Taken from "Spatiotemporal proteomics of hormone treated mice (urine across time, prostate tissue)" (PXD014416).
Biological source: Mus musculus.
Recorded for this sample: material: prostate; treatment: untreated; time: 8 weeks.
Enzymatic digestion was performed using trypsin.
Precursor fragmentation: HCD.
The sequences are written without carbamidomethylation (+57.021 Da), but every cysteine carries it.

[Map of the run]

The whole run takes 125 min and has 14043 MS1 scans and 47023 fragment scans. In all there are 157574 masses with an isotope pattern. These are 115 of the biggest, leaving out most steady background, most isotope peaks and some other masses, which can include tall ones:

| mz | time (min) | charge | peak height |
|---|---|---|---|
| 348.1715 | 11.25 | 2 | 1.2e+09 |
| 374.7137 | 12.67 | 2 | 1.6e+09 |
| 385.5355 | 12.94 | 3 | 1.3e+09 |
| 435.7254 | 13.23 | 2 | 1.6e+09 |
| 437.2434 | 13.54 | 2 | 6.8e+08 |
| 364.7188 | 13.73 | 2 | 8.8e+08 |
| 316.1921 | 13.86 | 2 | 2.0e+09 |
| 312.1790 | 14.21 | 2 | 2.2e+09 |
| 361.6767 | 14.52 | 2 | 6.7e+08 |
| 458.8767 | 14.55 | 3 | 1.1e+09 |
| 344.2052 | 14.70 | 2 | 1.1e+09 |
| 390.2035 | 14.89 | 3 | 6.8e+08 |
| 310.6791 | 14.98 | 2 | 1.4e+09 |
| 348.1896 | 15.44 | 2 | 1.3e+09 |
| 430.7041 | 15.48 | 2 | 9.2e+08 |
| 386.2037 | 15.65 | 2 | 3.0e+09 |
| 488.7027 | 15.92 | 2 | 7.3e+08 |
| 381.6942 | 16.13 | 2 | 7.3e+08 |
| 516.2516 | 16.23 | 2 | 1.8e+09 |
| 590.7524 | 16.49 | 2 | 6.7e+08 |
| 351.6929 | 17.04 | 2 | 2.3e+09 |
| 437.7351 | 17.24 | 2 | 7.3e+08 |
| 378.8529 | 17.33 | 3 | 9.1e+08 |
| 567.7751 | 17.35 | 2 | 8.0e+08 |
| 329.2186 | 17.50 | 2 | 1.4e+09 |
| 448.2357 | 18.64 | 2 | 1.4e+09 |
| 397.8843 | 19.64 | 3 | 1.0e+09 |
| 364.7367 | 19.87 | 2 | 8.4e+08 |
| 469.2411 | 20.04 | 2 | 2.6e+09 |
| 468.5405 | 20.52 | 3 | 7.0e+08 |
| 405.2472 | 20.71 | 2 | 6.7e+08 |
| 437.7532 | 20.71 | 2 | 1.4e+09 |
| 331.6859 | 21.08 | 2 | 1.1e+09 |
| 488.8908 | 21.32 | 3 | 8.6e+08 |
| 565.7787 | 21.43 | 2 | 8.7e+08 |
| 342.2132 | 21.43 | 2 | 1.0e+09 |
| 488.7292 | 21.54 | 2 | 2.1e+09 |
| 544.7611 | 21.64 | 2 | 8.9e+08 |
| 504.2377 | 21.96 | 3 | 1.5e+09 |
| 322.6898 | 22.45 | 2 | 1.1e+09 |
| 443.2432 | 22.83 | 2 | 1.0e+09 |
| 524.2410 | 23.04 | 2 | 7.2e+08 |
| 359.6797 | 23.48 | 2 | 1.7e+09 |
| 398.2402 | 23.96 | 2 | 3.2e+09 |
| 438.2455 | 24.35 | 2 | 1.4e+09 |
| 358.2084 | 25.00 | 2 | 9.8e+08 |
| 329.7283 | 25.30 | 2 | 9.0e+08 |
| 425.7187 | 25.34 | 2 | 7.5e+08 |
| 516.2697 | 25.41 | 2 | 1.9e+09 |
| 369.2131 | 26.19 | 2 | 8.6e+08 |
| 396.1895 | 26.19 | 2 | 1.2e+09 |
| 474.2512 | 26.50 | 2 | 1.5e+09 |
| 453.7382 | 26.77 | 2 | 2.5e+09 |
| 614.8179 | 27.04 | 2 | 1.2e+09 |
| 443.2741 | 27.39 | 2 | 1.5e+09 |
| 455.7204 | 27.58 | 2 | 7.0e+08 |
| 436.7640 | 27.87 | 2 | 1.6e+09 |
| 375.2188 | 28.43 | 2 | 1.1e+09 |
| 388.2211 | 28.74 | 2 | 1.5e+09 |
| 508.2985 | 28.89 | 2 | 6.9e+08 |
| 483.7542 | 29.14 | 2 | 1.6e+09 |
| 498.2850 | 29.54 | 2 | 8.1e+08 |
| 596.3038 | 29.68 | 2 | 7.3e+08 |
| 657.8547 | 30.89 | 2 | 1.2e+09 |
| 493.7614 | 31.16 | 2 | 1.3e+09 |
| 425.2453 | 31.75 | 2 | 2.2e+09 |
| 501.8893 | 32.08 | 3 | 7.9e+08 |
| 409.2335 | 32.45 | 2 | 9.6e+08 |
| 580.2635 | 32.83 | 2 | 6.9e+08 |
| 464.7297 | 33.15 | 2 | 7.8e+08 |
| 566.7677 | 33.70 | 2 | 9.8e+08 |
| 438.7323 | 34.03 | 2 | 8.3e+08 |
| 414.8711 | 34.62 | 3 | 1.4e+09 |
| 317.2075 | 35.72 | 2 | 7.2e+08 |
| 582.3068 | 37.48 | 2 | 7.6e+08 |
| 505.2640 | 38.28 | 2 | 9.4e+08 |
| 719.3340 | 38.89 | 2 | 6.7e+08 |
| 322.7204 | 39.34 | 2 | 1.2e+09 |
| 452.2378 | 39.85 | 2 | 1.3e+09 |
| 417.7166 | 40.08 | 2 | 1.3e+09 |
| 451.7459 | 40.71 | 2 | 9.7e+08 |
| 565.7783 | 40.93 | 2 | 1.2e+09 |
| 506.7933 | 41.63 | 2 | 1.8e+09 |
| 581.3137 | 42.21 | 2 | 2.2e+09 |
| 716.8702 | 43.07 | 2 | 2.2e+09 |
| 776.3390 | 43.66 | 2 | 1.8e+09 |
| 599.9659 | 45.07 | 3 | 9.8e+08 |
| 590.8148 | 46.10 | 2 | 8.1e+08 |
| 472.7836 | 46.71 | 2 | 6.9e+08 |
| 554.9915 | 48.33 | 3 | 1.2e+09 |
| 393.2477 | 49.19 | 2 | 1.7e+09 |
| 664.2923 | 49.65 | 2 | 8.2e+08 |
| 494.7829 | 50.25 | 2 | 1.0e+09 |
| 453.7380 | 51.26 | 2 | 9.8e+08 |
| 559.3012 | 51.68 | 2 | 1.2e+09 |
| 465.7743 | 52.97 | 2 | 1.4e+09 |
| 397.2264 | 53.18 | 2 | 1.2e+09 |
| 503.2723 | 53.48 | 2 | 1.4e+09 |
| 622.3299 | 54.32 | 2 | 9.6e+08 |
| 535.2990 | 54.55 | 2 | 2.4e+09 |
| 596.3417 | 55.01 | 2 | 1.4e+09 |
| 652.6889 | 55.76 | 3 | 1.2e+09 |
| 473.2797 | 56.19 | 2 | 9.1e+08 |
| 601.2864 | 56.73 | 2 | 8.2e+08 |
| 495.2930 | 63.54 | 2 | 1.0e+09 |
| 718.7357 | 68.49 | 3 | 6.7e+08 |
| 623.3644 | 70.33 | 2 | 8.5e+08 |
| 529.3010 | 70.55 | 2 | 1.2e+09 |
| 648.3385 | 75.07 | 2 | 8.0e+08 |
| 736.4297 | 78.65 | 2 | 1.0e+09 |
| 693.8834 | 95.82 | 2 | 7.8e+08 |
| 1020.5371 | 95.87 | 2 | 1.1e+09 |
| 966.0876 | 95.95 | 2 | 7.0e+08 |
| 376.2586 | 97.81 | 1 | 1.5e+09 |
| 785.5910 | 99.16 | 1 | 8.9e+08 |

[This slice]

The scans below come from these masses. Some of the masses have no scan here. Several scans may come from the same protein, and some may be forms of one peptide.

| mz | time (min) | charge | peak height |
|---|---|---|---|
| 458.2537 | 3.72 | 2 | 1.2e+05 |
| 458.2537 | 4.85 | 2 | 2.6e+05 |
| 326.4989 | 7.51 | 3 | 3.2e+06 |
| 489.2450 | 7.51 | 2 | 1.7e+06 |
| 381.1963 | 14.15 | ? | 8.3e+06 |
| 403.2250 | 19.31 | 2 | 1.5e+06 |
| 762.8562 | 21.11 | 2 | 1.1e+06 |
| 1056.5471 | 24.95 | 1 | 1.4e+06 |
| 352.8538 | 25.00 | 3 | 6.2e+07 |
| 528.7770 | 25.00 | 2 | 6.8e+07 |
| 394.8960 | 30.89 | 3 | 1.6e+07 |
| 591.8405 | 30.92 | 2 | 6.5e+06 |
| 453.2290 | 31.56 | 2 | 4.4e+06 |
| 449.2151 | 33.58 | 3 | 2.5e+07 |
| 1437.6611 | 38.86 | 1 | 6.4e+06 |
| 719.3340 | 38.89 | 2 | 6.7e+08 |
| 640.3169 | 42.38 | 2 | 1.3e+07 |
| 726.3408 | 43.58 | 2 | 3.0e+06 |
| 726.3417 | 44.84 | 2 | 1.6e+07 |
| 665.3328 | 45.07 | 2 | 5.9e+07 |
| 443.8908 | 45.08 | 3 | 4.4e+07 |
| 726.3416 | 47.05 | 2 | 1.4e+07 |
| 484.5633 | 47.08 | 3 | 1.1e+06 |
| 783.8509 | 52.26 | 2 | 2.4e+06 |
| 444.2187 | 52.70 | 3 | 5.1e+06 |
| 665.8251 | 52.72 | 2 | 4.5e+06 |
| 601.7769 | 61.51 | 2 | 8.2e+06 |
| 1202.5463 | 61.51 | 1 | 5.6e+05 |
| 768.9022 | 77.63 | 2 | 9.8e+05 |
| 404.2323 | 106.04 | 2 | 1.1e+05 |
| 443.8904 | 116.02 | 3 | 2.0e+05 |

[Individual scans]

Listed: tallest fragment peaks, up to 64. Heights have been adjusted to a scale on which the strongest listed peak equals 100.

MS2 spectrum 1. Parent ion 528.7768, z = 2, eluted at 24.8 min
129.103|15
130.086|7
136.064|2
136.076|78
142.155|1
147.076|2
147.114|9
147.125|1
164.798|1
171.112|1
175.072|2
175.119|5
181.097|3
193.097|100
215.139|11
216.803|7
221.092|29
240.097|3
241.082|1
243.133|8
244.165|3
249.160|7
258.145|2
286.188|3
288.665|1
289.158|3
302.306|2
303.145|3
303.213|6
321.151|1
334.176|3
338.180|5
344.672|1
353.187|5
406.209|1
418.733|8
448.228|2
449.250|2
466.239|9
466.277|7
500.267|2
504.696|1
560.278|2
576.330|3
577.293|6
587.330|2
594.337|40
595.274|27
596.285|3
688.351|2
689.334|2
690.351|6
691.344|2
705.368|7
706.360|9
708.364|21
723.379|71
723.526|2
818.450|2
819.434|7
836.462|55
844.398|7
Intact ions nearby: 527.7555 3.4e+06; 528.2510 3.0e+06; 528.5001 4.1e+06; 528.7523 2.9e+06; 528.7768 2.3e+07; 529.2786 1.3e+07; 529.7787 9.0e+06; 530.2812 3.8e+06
Candidate peptides:
1) GYLEQYRK (confidence 99%)
From: Semenoclotin (Q62216)
What each peak is: [(129.103, "y(1)-H2O"), (130.086, "y(1)-NH3"), (136.076, "imm Y"), (147.114, "y(1)"), (193.097, "a(2)"), (215.139, "int(LE-CO)"), (221.092, "b(2)"), (243.133, "int(LE)"), (286.188, "y(2)-NH3"), (289.158, "y(4)-NH3++"), (303.213, "y(2)"), (334.176, "b(3)"), (353.187, "y(5)-H2O++"), (418.733, "y(6)++"), (448.228, "int(QYR)"), (449.250, "y(3)-NH3"), (466.277, "y(3)"), (500.267, "y(7)++"), (576.330, "y(4)-H2O"), (594.337, "y(4)"), (705.368, "y(5)-H2O"), (723.379, "y(5)"), (818.450, "y(6)-H2O"), (819.434, "y(6)-NH3"), (836.462, "y(6)")]

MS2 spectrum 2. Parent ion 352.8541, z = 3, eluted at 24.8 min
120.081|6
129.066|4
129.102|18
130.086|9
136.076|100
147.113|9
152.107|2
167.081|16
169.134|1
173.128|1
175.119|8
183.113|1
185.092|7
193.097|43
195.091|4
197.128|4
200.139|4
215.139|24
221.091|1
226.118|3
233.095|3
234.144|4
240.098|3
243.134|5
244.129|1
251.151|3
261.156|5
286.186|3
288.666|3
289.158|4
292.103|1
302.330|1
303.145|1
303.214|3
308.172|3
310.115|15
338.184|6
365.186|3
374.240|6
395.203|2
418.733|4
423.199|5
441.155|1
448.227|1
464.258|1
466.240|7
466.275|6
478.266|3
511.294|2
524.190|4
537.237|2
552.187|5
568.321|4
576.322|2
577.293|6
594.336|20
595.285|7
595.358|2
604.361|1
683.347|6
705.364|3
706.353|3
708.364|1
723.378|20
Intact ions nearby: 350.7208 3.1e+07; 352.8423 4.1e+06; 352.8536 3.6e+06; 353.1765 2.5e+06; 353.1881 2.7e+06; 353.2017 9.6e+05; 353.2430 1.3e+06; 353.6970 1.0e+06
The same neutral mass as scan 1, at another charge and at about the same time. Recurring here: scan 1's b(2), y(1), y(2), y(3), y(4), y(5) and y(6)++.
Candidate peptides:
1) GYLEQYRK (confidence 99%)
From: Semenoclotin (Q62216)
What each peak is: [(129.102, "y(1)-H2O"), (130.086, "y(1)-NH3"), (136.076, "imm Y"), (147.113, "y(1)"), (193.097, "a(2)"), (215.139, "int(LE-CO)"), (221.091, "b(2)"), (243.134, "int(LE)"), (286.186, "y(2)-NH3"), (289.158, "y(4)-NH3++"), (303.214, "y(2)"), (418.733, "y(6)++"), (448.227, "int(QYR)"), (466.275, "y(3)"), (576.322, "y(4)-H2O"), (594.336, "y(4)"), (705.364, "y(5)-H2O"), (706.353, "y(5)-NH3"), (723.378, "y(5)")]

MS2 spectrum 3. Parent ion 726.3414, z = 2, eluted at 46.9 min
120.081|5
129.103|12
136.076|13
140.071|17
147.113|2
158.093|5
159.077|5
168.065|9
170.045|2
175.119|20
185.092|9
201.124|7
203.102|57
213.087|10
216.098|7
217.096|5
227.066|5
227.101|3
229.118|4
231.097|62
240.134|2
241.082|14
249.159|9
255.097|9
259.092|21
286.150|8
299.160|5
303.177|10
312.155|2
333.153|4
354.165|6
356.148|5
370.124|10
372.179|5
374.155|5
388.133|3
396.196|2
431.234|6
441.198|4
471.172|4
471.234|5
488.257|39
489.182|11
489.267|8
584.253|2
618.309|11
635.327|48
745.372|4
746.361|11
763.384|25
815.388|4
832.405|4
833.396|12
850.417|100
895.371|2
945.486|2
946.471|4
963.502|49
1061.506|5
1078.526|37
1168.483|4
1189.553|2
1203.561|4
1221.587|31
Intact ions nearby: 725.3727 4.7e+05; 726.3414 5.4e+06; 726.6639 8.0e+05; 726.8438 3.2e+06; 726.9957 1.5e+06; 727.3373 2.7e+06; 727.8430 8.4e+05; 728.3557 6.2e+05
Candidate peptides:
1) TEE(+14.02)DLSQFGQQR (confidence 90%)
From: Semenoclotin (Q62216)
What each peak is: [(120.081, "imm F"), (158.093, "y(1)-NH3"), (175.119, "y(1)"), (201.124, "int(LS)"), (203.102, "a(2)"), (213.087, "b(2)-H2O"), (216.098, "int(SQ)"), (229.118, "int(DL)"), (231.097, "b(2)"), (241.082, "int(E(+14.02)D-H2O)"), (259.092, "int(E(+14.02)D)"), (286.150, "y(2)-NH3"), (303.177, "y(2)"), (333.153, "int(QFG)"), (354.165, "int(E(+14.02)DL-H2O)"), (356.148, "b(3)-H2O"), (370.124, "int(EE(+14.02)D-H2O)"), (372.179, "int(E(+14.02)DL)"), (374.155, "b(3)"), (388.133, "int(EE(+14.02)D)"), (431.234, "y(3)"), (471.172, "b(4)-H2O"), (471.234, "y(4)-NH3"), (488.257, "y(4)"), (489.182, "b(4)"), (584.253, "b(5)-H2O"), (635.327, "y(5)"), (746.361, "y(6)-NH3"), (763.384, "y(6)"), (832.405, "y(7)-H2O"), (833.396, "y(7)-NH3"), (850.417, "y(7)"), (945.486, "y(8)-H2O"), (946.471, "y(8)-NH3"), (963.502, "y(8)"), (1061.506, "y(9)-NH3"), (1078.526, "y(9)"), (1221.587, "y(10)")]

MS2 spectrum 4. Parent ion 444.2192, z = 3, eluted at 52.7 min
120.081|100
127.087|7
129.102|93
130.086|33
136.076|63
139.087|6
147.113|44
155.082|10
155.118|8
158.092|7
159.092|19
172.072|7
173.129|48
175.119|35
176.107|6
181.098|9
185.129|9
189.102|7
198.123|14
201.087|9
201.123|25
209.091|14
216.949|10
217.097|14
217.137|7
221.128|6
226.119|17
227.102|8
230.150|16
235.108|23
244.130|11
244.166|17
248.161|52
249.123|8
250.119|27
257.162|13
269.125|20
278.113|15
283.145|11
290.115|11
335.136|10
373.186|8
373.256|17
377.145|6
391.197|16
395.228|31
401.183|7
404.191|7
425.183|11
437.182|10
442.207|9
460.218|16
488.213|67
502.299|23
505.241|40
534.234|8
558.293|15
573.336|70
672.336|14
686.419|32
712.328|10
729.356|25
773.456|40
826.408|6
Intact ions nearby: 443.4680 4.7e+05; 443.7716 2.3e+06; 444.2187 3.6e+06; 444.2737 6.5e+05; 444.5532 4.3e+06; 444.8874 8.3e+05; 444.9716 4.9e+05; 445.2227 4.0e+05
Candidate peptides:
1) KN(+0.98)FNPGNYFTK (confidence 99%)
From: Semenoclotin (Q62216)
What each peak is: [(120.081, "imm F"), (127.087, "int(PG-CO)"), (129.102, "y(1)-H2O"), (130.086, "y(1)-NH3"), (136.076, "imm Y"), (147.113, "y(1)"), (155.082, "int(PG)"), (172.072, "int(GN)"), (221.128, "int(FT-CO)"), (226.119, "b(2)-H2O"), (227.102, "b(2)-NH3"), (230.150, "y(2)-H2O"), (244.130, "b(2)"), (248.161, "y(2)"), (249.123, "int(FT)"), (250.119, "int(NY-CO)"), (269.125, "int(NPG)"), (278.113, "int(NY)"), (335.136, "int(GNY)"), (373.186, "b(3)-H2O"), (377.145, "int(N(+0.98)FN)"), (391.197, "b(3)"), (395.228, "y(3)"), (425.183, "int(NYF)"), (488.213, "b(4)-NH3"), (505.241, "b(4)"), (558.293, "y(4)"), (672.336, "y(5)"), (712.328, "y(6)-NH3"), (729.356, "y(6)"), (826.408, "y(7)")]

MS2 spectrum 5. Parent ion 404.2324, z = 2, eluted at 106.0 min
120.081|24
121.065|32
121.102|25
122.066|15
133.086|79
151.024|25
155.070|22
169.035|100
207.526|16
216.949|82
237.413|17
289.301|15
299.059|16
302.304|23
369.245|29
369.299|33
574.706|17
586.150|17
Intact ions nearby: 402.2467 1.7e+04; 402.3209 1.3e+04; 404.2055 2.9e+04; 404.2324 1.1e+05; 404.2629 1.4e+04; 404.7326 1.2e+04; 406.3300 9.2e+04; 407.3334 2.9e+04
Candidate peptides: unidentified

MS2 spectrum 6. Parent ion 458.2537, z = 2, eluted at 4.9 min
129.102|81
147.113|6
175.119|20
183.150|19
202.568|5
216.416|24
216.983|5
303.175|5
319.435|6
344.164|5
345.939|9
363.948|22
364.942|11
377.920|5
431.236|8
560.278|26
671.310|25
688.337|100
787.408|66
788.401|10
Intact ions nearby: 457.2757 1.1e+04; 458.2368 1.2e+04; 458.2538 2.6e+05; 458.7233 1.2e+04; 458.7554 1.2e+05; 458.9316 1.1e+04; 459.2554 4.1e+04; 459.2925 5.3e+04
Candidate peptides:
1) KVQEQQR (confidence 99%)
From: Semenoclotin (Q62216)
What each peak is: [(175.119, "y(1)"), (303.175, "y(2)"), (431.236, "y(3)"), (560.278, "y(4)"), (671.310, "y(5)-NH3"), (688.337, "y(5)"), (787.408, "y(6)")]

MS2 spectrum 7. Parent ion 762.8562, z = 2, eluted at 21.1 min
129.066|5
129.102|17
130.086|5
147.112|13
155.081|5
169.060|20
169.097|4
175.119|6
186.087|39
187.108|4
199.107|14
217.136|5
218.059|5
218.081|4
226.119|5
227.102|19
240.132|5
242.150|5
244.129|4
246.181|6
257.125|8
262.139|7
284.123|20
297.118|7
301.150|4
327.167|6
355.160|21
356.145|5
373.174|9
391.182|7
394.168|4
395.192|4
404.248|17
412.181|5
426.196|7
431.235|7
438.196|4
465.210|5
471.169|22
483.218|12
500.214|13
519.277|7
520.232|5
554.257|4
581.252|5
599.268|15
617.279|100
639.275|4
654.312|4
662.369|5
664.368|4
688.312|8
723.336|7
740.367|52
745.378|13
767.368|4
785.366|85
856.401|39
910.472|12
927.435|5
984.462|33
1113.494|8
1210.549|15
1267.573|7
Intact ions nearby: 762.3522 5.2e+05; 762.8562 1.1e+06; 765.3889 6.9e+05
Candidate peptides: unidentified

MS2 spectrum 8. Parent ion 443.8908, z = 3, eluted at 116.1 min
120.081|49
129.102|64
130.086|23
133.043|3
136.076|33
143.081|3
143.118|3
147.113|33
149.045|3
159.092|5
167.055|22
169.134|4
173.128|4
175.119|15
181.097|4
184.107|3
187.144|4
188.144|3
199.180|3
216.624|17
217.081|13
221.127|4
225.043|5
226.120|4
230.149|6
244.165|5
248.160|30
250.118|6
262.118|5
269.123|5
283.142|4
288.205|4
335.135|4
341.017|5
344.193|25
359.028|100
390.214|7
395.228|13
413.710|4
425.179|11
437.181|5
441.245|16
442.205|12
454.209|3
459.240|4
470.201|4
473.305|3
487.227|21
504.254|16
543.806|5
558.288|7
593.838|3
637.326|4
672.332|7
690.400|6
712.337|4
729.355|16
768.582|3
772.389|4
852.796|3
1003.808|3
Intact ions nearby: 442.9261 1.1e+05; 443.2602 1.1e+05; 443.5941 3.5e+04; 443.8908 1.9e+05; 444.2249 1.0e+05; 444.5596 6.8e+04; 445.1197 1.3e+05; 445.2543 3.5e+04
Relative to scan 4, this peptide measures about 0.99 Da lighter. Shared peaks include scan 4's y(1), y(2), y(3), y(4), y(5) and y(6). Shifted by that mass: that scan's b(3) to 390.214, b(4) to 504.254.
Candidate peptides:
1) KNFNPGNYFTK (confidence 99%)
From: Semenoclotin (Q62216)
What each peak is: [(120.081, "imm F"), (129.102, "y(1)-H2O"), (130.086, "y(1)-NH3"), (136.076, "imm Y"), (147.113, "y(1)"), (226.120, "b(2)-NH3"), (230.149, "y(2)-H2O"), (248.160, "y(2)"), (269.123, "int(NPG)"), (335.135, "int(GNY)"), (390.214, "b(3)"), (395.228, "y(3)"), (413.710, "y(7)++"), (425.179, "int(NYF)"), (487.227, "b(4)-NH3"), (504.254, "b(4)"), (558.288, "y(4)"), (672.332, "y(5)"), (729.355, "y(6)")]

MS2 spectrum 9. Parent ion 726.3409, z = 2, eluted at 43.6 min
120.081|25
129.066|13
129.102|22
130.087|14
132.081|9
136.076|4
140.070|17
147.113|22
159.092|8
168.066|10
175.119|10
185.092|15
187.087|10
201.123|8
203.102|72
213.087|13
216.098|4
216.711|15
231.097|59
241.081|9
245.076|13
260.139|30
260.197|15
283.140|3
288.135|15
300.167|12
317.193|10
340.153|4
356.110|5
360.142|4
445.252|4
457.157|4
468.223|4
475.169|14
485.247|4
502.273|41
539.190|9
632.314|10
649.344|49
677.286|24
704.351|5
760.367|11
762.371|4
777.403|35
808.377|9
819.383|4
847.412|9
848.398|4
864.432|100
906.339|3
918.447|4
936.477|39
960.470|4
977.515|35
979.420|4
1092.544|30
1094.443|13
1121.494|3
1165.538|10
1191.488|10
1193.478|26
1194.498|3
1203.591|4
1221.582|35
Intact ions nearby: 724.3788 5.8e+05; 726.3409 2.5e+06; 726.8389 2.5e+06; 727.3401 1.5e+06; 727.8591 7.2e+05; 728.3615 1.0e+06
Candidate peptides:
1) TEEDLSQFGQQR(+14.02) (confidence 50%)
From: Semenoclotin (Q62216), if the peptide is right
What each peak is: [(120.081, "imm F"), (201.123, "int(LS)"), (203.102, "a(2)"), (213.087, "b(2)-H2O"), (216.098, "int(SQ)"), (231.097, "b(2)"), (245.076, "int(ED)"), (300.167, "y(2)-NH3"), (317.193, "y(2)"), (360.142, "b(3)"), (445.252, "y(3)"), (457.157, "b(4)-H2O"), (475.169, "b(4)"), (485.247, "y(4)-NH3"), (502.273, "y(4)"), (632.314, "y(5)-NH3"), (649.344, "y(5)"), (760.367, "y(6)-NH3"), (777.403, "y(6)"), (847.412, "y(7)-NH3"), (864.432, "y(7)"), (977.515, "y(8)"), (1092.544, "y(9)"), (1221.582, "y(10)")]

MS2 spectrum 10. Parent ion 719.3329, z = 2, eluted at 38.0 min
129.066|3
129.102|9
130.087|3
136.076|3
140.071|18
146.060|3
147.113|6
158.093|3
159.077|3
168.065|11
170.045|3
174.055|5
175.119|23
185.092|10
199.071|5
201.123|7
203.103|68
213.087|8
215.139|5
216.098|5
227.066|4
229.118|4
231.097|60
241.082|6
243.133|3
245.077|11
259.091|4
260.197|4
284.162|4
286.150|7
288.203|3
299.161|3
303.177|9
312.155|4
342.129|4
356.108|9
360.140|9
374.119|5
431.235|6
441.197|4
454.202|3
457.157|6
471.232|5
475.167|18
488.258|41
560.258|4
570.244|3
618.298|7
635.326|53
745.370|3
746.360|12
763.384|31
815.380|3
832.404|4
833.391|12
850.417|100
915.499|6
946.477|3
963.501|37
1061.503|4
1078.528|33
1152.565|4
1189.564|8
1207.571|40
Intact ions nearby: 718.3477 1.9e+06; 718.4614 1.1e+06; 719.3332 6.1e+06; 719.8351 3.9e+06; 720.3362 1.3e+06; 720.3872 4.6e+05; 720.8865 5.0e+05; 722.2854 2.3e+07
Compared with scan 3, the neutral mass is about 14.02 Da lighter. The peaks in common include scan 3's y(2), y(3), y(4), y(5), y(6), y(7), y(8) and y(9). Shifted by that mass: that scan's b(3) to 360.140, b(4) to 475.167, y(10) to 1207.571.
Candidate peptides:
1) TEEDLSQFGQQR (confidence 99%)
From: Semenoclotin (Q62216)
What each peak is: [(158.093, "y(1)-NH3"), (175.119, "y(1)"), (201.123, "int(LS)"), (203.103, "a(2)"), (213.087, "b(2)-H2O"), (216.098, "int(SQ)"), (227.066, "int(ED-H2O)"), (229.118, "int(DL)"), (231.097, "b(2)"), (241.082, "int(EE-H2O)"), (245.077, "int(ED)"), (259.091, "int(EE)"), (286.150, "y(2)-NH3"), (303.177, "y(2)"), (342.129, "b(3)-H2O"), (356.108, "int(EED-H2O)"), (360.140, "b(3)"), (374.119, "int(EED)"), (431.235, "y(3)"), (457.157, "b(4)-H2O"), (471.232, "y(4)-NH3"), (475.167, "b(4)"), (488.258, "y(4)"), (570.244, "b(5)-H2O"), (618.298, "y(5)-NH3"), (635.326, "y(5)"), (746.360, "y(6)-NH3"), (763.384, "y(6)"), (832.404, "y(7)-H2O"), (833.391, "y(7)-NH3"), (850.417, "y(7)"), (946.477, "y(8)-NH3"), (963.501, "y(8)"), (1061.503, "y(9)-NH3"), (1078.528, "y(9)"), (1189.564, "y(10)-H2O"), (1207.571, "y(10)")]

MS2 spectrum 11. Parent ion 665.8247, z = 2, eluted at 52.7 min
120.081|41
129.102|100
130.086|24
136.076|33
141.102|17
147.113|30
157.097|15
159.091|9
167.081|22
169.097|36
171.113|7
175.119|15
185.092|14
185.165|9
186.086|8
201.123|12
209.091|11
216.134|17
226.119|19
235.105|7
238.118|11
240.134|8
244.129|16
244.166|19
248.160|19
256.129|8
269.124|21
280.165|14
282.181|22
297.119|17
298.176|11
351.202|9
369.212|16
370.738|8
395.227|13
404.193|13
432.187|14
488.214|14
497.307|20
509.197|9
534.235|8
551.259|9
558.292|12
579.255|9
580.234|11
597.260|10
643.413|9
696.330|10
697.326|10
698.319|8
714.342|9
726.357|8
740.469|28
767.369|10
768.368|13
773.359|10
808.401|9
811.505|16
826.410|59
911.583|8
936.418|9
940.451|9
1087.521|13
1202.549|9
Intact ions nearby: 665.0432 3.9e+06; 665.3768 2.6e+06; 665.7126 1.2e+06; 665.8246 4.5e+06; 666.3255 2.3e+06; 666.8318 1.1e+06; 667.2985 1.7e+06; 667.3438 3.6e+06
Same neutral mass as scan 4, at another charge and at about the same time. Shared peaks include scan 4's b(2), y(1), y(2), y(3), y(4) and y(7).
Candidate peptides:
1) KN(+0.98)FNPGNYFTK (confidence 99%)
From: Semenoclotin (Q62216)
What each peak is: [(120.081, "imm F"), (129.102, "y(1)-H2O"), (130.086, "y(1)-NH3"), (136.076, "imm Y"), (147.113, "y(1)"), (216.134, "a(2)"), (226.119, "b(2)-H2O"), (244.129, "b(2)"), (248.160, "y(2)"), (269.124, "int(NPG)"), (395.227, "y(3)"), (432.187, "int(PGNY)"), (488.214, "b(4)-NH3"), (558.292, "y(4)"), (579.255, "int(PGNYF)"), (773.359, "b(7)"), (808.401, "y(7)-H2O"), (826.410, "y(7)"), (936.418, "b(8)"), (940.451, "y(8)"), (1087.521, "y(9)"), (1202.549, "y(10)")]

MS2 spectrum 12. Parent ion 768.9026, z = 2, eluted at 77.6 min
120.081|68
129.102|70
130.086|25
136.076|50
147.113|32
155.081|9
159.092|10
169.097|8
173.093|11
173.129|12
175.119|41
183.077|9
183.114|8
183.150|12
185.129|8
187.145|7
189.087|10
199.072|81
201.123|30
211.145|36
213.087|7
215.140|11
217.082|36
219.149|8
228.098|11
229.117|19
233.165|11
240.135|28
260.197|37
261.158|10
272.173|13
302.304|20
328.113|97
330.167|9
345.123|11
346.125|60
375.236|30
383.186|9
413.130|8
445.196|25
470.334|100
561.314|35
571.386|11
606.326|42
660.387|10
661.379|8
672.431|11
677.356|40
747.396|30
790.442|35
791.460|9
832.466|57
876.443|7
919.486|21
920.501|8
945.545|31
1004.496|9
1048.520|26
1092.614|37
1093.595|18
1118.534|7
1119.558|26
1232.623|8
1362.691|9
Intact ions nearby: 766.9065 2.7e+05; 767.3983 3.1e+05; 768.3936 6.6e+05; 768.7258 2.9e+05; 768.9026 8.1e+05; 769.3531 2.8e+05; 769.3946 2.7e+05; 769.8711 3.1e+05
Candidate peptides:
1) DTEVFICTTPLLK (confidence 99%)
From: 5'(3')-deoxyribonucleotidase, cytosolic type (Nt5c, Q9JM14)
What each peak is: [(120.081, "imm F"), (129.102, "y(1)-H2O"), (130.086, "y(1)-NH3"), (147.113, "y(1)"), (183.150, "int(PL-CO)"), (189.087, "a(2)"), (199.072, "b(2)-H2O"), (201.123, "int(EV-CO)"), (211.145, "int(PL)"), (217.082, "b(2)"), (229.117, "int(EV)"), (233.165, "int(FI-CO)"), (260.197, "y(2)"), (261.158, "int(FI)"), (328.113, "b(3)-H2O"), (330.167, "int(TEV)"), (346.125, "b(3)"), (445.196, "b(4)"), (470.334, "y(4)"), (571.386, "y(5)"), (672.431, "y(6)"), (832.466, "y(7)"), (945.545, "y(8)"), (1092.614, "y(9)")]

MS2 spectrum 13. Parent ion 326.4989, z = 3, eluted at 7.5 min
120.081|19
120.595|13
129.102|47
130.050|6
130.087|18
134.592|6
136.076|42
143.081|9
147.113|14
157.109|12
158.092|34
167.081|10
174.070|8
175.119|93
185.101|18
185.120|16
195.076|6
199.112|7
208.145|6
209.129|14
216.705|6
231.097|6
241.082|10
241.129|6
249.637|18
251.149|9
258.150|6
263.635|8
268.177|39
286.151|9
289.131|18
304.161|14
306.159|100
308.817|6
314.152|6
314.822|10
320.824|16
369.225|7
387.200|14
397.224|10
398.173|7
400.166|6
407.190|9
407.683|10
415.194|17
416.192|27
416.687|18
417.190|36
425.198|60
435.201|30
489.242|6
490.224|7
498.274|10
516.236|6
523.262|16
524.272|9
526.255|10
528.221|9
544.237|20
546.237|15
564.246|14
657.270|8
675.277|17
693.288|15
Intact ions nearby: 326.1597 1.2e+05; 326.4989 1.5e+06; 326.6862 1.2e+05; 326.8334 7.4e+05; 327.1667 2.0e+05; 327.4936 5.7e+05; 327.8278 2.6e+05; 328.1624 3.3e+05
Candidate peptides:
1) KREEEMR (confidence 90%)
2) EERMERK (confidence 5%)
From: Transmembrane emp24 domain-containing protein 10 (Tmed10, Q9D1D4)
What each peak is, taking the likeliest candidate: [(134.592, "b(2)-NH3++"), (157.109, "y(1)-H2O"), (158.092, "y(1)-NH3"), (175.119, "y(1)"), (199.112, "b(3)-NH3++"), (263.635, "b(4)-NH3++"), (268.177, "b(2)-NH3"), (286.151, "int(RE)"), (289.131, "y(2)-NH3"), (306.159, "y(2)"), (320.824, "precursor-NH3+++"), (415.194, "int(REE)"), (416.192, "y(6)-H2O++"), (416.687, "y(6)-NH3++"), (417.190, "y(3)-H2O"), (425.198, "y(6)++"), (435.201, "y(3)"), (489.242, "precursor++"), (544.237, "int(REEE)"), (546.237, "y(4)-H2O"), (564.246, "y(4)"), (675.277, "y(5)-H2O"), (693.288, "y(5)")]

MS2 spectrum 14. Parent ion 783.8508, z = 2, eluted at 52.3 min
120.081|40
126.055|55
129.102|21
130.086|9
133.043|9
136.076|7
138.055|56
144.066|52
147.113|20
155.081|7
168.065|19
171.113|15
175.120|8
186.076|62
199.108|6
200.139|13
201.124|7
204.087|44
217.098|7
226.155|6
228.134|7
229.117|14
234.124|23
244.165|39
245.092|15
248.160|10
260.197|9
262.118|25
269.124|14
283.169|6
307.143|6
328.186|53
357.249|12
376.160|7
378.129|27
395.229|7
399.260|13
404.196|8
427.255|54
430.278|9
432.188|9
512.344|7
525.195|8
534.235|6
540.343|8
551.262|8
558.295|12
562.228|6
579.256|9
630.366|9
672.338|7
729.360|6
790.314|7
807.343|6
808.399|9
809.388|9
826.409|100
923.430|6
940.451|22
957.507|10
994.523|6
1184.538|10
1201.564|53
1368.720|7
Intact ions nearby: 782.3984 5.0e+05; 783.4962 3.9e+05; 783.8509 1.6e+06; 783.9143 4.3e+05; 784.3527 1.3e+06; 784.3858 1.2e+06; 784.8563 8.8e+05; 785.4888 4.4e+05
Candidate peptides:
1) NFNPGNYFT(+365.13)K (confidence 90%)
From: Semenoclotin (Q62216)
What each peak is: [(120.081, "imm F"), (129.102, "y(1)-H2O"), (130.086, "y(1)-NH3"), (136.076, "imm Y"), (138.055, "HexNAc fragment"), (144.066, "HexNAc fragment"), (147.113, "y(1)"), (155.081, "int(PG)"), (168.065, "HexNAc-2H2O"), (186.076, "HexNAc-H2O"), (204.087, "HexNAc"), (234.124, "a(2)"), (245.092, "b(2)-NH3"), (248.160, "y(2)"), (262.118, "b(2)"), (269.124, "int(NPG)"), (376.160, "b(3)"), (395.229, "y(3)"), (432.188, "int(PGNY)"), (558.295, "y(4)"), (579.256, "int(PGNYF)"), (672.338, "y(5)"), (729.360, "y(6)"), (790.314, "b(7)-NH3"), (807.343, "b(7)"), (808.399, "y(7)-H2O"), (809.388, "y(7)-NH3"), (826.409, "y(7)"), (923.430, "y(8)-NH3"), (940.451, "y(8)"), (1201.564, "Y0")]

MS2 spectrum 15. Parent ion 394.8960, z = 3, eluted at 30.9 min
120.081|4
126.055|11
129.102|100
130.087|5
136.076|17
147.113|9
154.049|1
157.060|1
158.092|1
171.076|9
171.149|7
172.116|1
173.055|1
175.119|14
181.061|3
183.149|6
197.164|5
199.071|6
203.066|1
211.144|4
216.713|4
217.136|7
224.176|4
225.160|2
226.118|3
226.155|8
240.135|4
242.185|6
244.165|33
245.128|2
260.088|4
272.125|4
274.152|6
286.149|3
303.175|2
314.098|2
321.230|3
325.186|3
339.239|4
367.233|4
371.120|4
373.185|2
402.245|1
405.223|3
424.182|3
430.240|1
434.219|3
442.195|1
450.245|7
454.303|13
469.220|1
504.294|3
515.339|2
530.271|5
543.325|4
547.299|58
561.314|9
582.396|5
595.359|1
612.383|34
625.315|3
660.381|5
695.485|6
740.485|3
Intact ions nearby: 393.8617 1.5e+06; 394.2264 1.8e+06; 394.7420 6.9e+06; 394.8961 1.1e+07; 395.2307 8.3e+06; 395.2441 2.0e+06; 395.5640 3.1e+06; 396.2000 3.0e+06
Candidate peptides:
1) ESDGVLKPLPK (confidence 99%)
From: Alanine--tRNA ligase, cytoplasmic (Aars1, Q8BGQ7)
What each peak is: [(129.102, "y(1)-H2O"), (130.087, "y(1)-NH3"), (147.113, "y(1)"), (199.071, "b(2)-H2O"), (226.155, "y(2)-H2O"), (244.165, "y(2)"), (314.098, "b(3)-H2O"), (339.239, "y(3)-H2O"), (371.120, "b(4)-H2O"), (454.303, "y(4)"), (582.396, "y(5)"), (695.485, "y(6)")]

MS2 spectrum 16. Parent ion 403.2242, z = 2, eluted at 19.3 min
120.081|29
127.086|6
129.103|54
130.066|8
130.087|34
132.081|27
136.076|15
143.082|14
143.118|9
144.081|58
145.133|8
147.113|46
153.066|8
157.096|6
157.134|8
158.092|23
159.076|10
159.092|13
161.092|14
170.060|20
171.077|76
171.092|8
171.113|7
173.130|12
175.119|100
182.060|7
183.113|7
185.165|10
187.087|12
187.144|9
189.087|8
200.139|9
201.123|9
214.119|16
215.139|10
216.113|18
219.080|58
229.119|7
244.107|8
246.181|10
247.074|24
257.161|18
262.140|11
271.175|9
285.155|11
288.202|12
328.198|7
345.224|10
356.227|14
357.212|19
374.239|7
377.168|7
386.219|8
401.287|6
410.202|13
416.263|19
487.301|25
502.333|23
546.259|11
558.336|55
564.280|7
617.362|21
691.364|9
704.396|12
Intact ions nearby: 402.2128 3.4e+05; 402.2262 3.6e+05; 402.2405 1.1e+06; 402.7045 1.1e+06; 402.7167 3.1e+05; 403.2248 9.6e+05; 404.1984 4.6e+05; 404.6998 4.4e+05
Candidate peptides:
1) TSDTIIR (confidence 99%)
From: Protein YIPF3 (Yipf3, Q3UDR8)
What each peak is: [(158.092, "y(1)-NH3"), (161.092, "a(2)"), (171.077, "b(2)-H2O"), (175.119, "y(1)"), (189.087, "b(2)"), (271.175, "y(2)-NH3"), (288.202, "y(2)"), (401.287, "y(3)"), (502.333, "y(4)"), (617.362, "y(5)"), (704.396, "y(6)")]

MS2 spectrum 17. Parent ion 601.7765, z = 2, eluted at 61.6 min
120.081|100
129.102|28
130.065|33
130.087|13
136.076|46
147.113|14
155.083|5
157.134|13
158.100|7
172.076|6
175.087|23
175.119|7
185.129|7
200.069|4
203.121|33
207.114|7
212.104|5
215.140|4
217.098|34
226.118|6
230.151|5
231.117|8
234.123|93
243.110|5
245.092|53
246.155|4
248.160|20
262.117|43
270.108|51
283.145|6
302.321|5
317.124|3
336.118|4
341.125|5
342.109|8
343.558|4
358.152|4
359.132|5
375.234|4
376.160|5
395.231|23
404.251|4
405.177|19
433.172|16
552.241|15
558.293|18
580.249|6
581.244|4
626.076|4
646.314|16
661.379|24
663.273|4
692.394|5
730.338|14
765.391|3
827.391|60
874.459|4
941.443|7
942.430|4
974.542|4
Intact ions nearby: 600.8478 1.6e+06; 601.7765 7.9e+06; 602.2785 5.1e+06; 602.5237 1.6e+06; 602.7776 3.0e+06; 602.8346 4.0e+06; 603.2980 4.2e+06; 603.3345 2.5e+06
Relative to scan 11, the neutral mass is about 128.10 Da lighter. Recurring here: that scan's y(1), y(2), y(3) and y(4).
Candidate peptides:
1) NFNPGN(+0.98)YFTK (confidence 98%)
From: Semenoclotin (Q62216)
What each peak is: [(120.081, "imm F"), (129.102, "y(1)-H2O"), (130.087, "y(1)-NH3"), (136.076, "imm Y"), (147.113, "y(1)"), (155.083, "int(PG)"), (212.104, "int(NP)"), (230.151, "y(2)-H2O"), (234.123, "a(2)"), (245.092, "b(2)-NH3"), (248.160, "y(2)"), (262.117, "b(2)"), (270.108, "int(PGN(+0.98))"), (336.118, "int(GN(+0.98)Y)"), (358.152, "b(3)-H2O"), (359.132, "b(3)-NH3"), (376.160, "b(3)"), (395.231, "y(3)"), (433.172, "int(PGN(+0.98)Y)"), (558.293, "y(4)"), (730.338, "y(6)"), (827.391, "y(7)"), (941.443, "y(8)")]

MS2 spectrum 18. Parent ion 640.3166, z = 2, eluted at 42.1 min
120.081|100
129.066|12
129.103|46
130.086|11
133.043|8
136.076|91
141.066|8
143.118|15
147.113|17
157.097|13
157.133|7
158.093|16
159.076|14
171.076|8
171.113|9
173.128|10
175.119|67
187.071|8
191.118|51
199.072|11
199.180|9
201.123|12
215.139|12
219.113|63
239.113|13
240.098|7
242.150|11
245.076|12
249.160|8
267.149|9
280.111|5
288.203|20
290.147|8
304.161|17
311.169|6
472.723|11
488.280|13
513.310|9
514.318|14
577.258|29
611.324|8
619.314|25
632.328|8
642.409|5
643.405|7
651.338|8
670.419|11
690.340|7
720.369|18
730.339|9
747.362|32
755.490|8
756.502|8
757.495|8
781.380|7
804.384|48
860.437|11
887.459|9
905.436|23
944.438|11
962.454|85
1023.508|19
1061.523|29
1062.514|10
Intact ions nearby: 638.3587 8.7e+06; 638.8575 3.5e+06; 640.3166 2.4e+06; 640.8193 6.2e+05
Candidate peptides:
1) FAVGTGGLGSEER (confidence 99%)
From: Beta-1,3-galactosyltransferase 6 (B3galt6, Q91Z92)
What each peak is: [(120.081, "imm F"), (129.103, "int(VG-CO)"), (141.066, "int(GT-H2O)"), (143.118, "int(AV-CO)"), (157.097, "int(VG)"), (158.093, "y(1)-NH3"), (159.076, "int(GT)"), (171.113, "int(AV)"), (175.119, "y(1)"), (191.118, "a(2)"), (219.113, "b(2)"), (304.161, "y(2)"), (472.723, "y(10)-H2O++"), (577.258, "y(5)"), (690.340, "y(6)"), (730.339, "y(7)-NH3"), (747.362, "y(7)"), (804.384, "y(8)"), (905.436, "y(9)"), (944.438, "y(10)-H2O"), (962.454, "y(10)"), (1061.523, "y(11)")]

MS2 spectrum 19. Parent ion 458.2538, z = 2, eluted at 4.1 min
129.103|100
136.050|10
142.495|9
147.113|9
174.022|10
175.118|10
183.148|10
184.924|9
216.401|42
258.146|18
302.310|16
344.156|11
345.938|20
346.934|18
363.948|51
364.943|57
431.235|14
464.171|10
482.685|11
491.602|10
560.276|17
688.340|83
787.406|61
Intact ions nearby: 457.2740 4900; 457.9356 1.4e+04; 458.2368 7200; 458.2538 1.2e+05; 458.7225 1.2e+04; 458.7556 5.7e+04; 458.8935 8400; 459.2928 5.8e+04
The same precursor as scan 6. Shared peaks include that scan's y(1), y(3), y(4), y(5) and y(6).
Candidate peptides:
1) KVQEQQR (confidence 99%)
From: Semenoclotin (Q62216)
What each peak is: [(175.118, "y(1)"), (431.235, "y(3)"), (560.276, "y(4)"), (688.340, "y(5)"), (787.406, "y(6)")]

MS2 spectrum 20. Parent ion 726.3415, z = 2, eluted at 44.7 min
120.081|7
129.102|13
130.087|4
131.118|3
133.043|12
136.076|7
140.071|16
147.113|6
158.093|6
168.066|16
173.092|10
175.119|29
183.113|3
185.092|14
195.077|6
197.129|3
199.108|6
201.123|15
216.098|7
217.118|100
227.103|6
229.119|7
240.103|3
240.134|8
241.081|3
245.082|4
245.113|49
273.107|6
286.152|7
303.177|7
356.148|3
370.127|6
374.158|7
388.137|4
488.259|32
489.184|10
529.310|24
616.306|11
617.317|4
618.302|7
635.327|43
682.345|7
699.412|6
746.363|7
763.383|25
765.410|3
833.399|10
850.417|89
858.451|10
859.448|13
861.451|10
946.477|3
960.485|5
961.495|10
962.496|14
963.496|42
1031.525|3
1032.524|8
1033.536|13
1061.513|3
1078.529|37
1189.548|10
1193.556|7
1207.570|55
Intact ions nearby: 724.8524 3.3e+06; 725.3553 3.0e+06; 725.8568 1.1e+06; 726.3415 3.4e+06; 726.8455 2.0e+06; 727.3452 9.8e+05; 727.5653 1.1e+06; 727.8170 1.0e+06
The same precursor as scan 3, but 2 min earlier. A modification may sit on another residue here, which would move the fragments between the two sites. Recurring here: scan 3's y(1), y(2), y(4), y(5), y(6), y(7), y(8) and y(9).
Candidate peptides:
1) TE(+14.02)EDLSQFGQQR (confidence 90%)
From: Semenoclotin (Q62216)
What each peak is: [(120.081, "imm F"), (158.093, "y(1)-NH3"), (175.119, "y(1)"), (183.113, "int(LS-H2O)"), (201.123, "int(LS)"), (216.098, "int(SQ)"), (217.118, "a(2)"), (227.103, "b(2)-H2O"), (229.119, "int(DL)"), (245.113, "b(2)"), (273.107, "int(E(+14.02)E)"), (286.152, "y(2)-NH3"), (303.177, "y(2)"), (356.148, "b(3)-H2O"), (370.127, "int(E(+14.02)ED-H2O)"), (374.158, "b(3)"), (388.137, "int(E(+14.02)ED)"), (488.259, "y(4)"), (489.184, "b(4)"), (618.302, "y(5)-NH3"), (635.327, "y(5)"), (746.363, "y(6)-NH3"), (763.383, "y(6)"), (833.399, "y(7)-NH3"), (850.417, "y(7)"), (946.477, "y(8)-NH3"), (963.496, "y(8)"), (1078.529, "y(9)"), (1189.548, "y(10)-H2O"), (1207.570, "y(10)")]

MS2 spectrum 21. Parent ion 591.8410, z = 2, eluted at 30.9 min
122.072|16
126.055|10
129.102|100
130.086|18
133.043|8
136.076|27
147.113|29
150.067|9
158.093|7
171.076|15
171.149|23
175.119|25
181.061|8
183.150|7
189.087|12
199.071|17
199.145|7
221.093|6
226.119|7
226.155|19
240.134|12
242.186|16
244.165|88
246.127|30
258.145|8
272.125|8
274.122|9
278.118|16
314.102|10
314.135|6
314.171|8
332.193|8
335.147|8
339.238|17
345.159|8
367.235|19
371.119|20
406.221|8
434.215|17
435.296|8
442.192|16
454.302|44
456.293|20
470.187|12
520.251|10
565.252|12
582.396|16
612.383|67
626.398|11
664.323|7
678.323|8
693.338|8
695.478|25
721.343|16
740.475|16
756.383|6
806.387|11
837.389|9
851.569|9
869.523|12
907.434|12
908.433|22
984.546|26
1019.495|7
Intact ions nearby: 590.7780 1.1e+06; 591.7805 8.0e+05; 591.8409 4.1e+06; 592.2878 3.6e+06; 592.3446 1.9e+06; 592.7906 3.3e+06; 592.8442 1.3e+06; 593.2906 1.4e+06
Same neutral mass as scan 15, at another charge and at about the same time. Shared peaks include that scan's y(1), y(2), y(4), y(5) and y(6).
Candidate peptides:
1) ESDGVLKPLPK (confidence 99%)
From: Alanine--tRNA ligase, cytoplasmic (Aars1, Q8BGQ7)
What each peak is: [(129.102, "y(1)-H2O"), (130.086, "y(1)-NH3"), (147.113, "y(1)"), (189.087, "a(2)"), (199.071, "b(2)-H2O"), (226.155, "y(2)-H2O"), (244.165, "y(2)"), (272.125, "int(DGV)"), (339.238, "y(3)-H2O"), (371.119, "b(4)-H2O"), (454.302, "y(4)"), (470.187, "b(5)-H2O"), (582.396, "y(5)"), (695.478, "y(6)"), (851.569, "y(8)")]

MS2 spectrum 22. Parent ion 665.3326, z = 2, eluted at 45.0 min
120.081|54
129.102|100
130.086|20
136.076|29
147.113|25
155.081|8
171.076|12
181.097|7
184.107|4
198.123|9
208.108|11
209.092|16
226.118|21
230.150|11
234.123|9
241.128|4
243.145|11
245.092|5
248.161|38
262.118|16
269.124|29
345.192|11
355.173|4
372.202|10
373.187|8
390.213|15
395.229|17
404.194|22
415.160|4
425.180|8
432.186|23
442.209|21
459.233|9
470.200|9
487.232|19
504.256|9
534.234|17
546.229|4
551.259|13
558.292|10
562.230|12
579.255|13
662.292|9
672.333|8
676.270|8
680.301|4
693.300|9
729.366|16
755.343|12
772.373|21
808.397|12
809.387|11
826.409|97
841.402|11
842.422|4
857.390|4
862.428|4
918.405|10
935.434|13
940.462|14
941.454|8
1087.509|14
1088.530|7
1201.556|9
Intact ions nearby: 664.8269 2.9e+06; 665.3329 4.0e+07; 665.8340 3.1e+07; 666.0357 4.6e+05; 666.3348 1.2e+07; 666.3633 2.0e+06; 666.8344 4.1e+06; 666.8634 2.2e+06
Same neutral mass as scan 8, at another charge, but 71 min earlier. Recurring here: that scan's b(3), b(4), y(1), y(2), y(3), y(4) and y(5).
Candidate peptides:
1) KNFNPGNYFTK (confidence 99%)
From: Semenoclotin (Q62216)
What each peak is: [(120.081, "imm F"), (129.102, "y(1)-H2O"), (130.086, "y(1)-NH3"), (136.076, "imm Y"), (147.113, "y(1)"), (155.081, "int(PG)"), (226.118, "b(2)-NH3"), (230.150, "y(2)-H2O"), (234.123, "int(NF-CO)"), (243.145, "b(2)"), (248.161, "y(2)"), (262.118, "int(NF)"), (269.124, "int(NPG)"), (372.202, "b(3)-H2O"), (373.187, "b(3)-NH3"), (390.213, "b(3)"), (395.229, "y(3)"), (425.180, "int(NYF)"), (432.186, "int(PGNY)"), (487.232, "b(4)-NH3"), (504.256, "b(4)"), (558.292, "y(4)"), (579.255, "int(PGNYF)"), (672.333, "y(5)"), (680.301, "int(PGNYFT)"), (755.343, "b(7)-NH3"), (772.373, "b(7)"), (808.397, "y(7)-H2O"), (809.387, "y(7)-NH3"), (826.409, "y(7)"), (918.405, "b(8)-NH3"), (935.434, "b(8)"), (940.462, "y(8)"), (1087.509, "y(9)"), (1201.556, "y(10)")]

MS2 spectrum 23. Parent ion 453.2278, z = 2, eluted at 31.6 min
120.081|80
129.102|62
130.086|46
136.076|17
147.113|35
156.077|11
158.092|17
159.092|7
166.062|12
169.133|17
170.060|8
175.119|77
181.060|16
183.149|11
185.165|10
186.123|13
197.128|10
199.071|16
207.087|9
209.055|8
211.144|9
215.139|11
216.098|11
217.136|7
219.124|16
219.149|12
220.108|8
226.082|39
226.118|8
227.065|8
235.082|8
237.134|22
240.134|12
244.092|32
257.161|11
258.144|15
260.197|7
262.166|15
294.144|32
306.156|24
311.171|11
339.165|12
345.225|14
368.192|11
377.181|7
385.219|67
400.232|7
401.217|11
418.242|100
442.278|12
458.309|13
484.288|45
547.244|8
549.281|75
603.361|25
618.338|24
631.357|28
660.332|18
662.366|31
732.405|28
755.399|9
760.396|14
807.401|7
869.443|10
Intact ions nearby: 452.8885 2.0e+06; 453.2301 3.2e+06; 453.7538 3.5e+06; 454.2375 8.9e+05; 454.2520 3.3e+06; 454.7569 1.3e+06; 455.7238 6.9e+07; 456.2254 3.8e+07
Candidate peptides:
1) ENLMGSVR (confidence 99%)
From: Golgi SNAP receptor complex member 1 (Gosr1, O88630)
What each peak is: [(158.092, "y(1)-NH3"), (175.119, "y(1)"), (216.098, "a(2)"), (226.082, "b(2)-H2O"), (227.065, "b(2)-NH3"), (244.092, "b(2)"), (257.161, "y(2)-NH3"), (339.165, "b(3)-H2O"), (400.232, "y(4)-H2O"), (401.217, "y(4)-NH3"), (418.242, "y(4)"), (549.281, "y(5)"), (662.366, "y(6)")]

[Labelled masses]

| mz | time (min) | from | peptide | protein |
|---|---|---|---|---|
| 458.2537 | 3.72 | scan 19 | KVQEQQR | Semenoclotin (Q62216) |
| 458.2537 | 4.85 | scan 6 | KVQEQQR | Semenoclotin (Q62216) |
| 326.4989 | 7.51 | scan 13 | KREEEMR | Tmed10 |
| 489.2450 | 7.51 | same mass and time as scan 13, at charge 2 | KREEEMR | Tmed10 |
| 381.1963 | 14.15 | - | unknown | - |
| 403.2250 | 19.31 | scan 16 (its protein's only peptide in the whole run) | TSDTIIR | Yipf3 (rests on one peptide) |
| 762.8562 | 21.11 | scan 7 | unknown | - |
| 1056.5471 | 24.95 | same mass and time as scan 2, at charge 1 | GYLEQYRK | Semenoclotin (Q62216) |
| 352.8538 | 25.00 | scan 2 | GYLEQYRK | Semenoclotin (Q62216) |
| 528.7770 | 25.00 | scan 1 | GYLEQYRK | Semenoclotin (Q62216) |
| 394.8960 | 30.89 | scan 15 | ESDGVLKPLPK | Aars1 |
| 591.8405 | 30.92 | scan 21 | ESDGVLKPLPK | Aars1 |
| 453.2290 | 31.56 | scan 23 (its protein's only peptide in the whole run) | ENLMGSVR | Gosr1 (rests on one peptide) |
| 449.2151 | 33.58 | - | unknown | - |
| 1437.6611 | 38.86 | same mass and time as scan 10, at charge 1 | TEEDLSQFGQQR | Semenoclotin (Q62216) |
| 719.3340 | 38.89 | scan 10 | TEEDLSQFGQQR | Semenoclotin (Q62216) |
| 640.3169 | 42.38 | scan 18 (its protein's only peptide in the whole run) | FAVGTGGLGSEER | B3galt6 (rests on one peptide) |
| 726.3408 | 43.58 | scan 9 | TEEDLSQFGQQR(+14.02) (only a guess) | Semenoclotin (Q62216), if the peptide is right |
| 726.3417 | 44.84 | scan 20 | TE(+14.02)EDLSQFGQQR | Semenoclotin (Q62216) |
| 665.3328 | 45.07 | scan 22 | KNFNPGNYFTK | Semenoclotin (Q62216) |
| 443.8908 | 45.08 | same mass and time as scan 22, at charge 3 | KNFNPGNYFTK | Semenoclotin (Q62216) |
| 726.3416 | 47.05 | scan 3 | TEE(+14.02)DLSQFGQQR | Semenoclotin (Q62216) |
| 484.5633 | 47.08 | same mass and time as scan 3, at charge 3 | TEE(+14.02)DLSQFGQQR | Semenoclotin (Q62216) |
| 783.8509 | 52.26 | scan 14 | NFNPGNYFT(+365.13)K | Semenoclotin (Q62216) |
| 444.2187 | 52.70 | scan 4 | KN(+0.98)FNPGNYFTK | Semenoclotin (Q62216) |
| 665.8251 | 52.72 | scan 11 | KN(+0.98)FNPGNYFTK | Semenoclotin (Q62216) |
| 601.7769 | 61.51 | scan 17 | NFNPGN(+0.98)YFTK | Semenoclotin (Q62216) |
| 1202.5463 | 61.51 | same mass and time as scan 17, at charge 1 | NFNPGN(+0.98)YFTK | Semenoclotin (Q62216) |
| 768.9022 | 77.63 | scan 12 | DTEVFICTTPLLK | Nt5c |
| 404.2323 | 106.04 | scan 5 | unknown | - |
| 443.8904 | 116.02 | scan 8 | KNFNPGNYFTK | Semenoclotin (Q62216) |

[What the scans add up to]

- Scans 1, 2, 3, 4, 6, 8, 10, 11, 14, 17, 19, 20 and 22: 5 peptides of Semenoclotin (Q62216). These scans cover residues 315-326 and 338-363 of its 375 residues. Scan 9 may belong here too.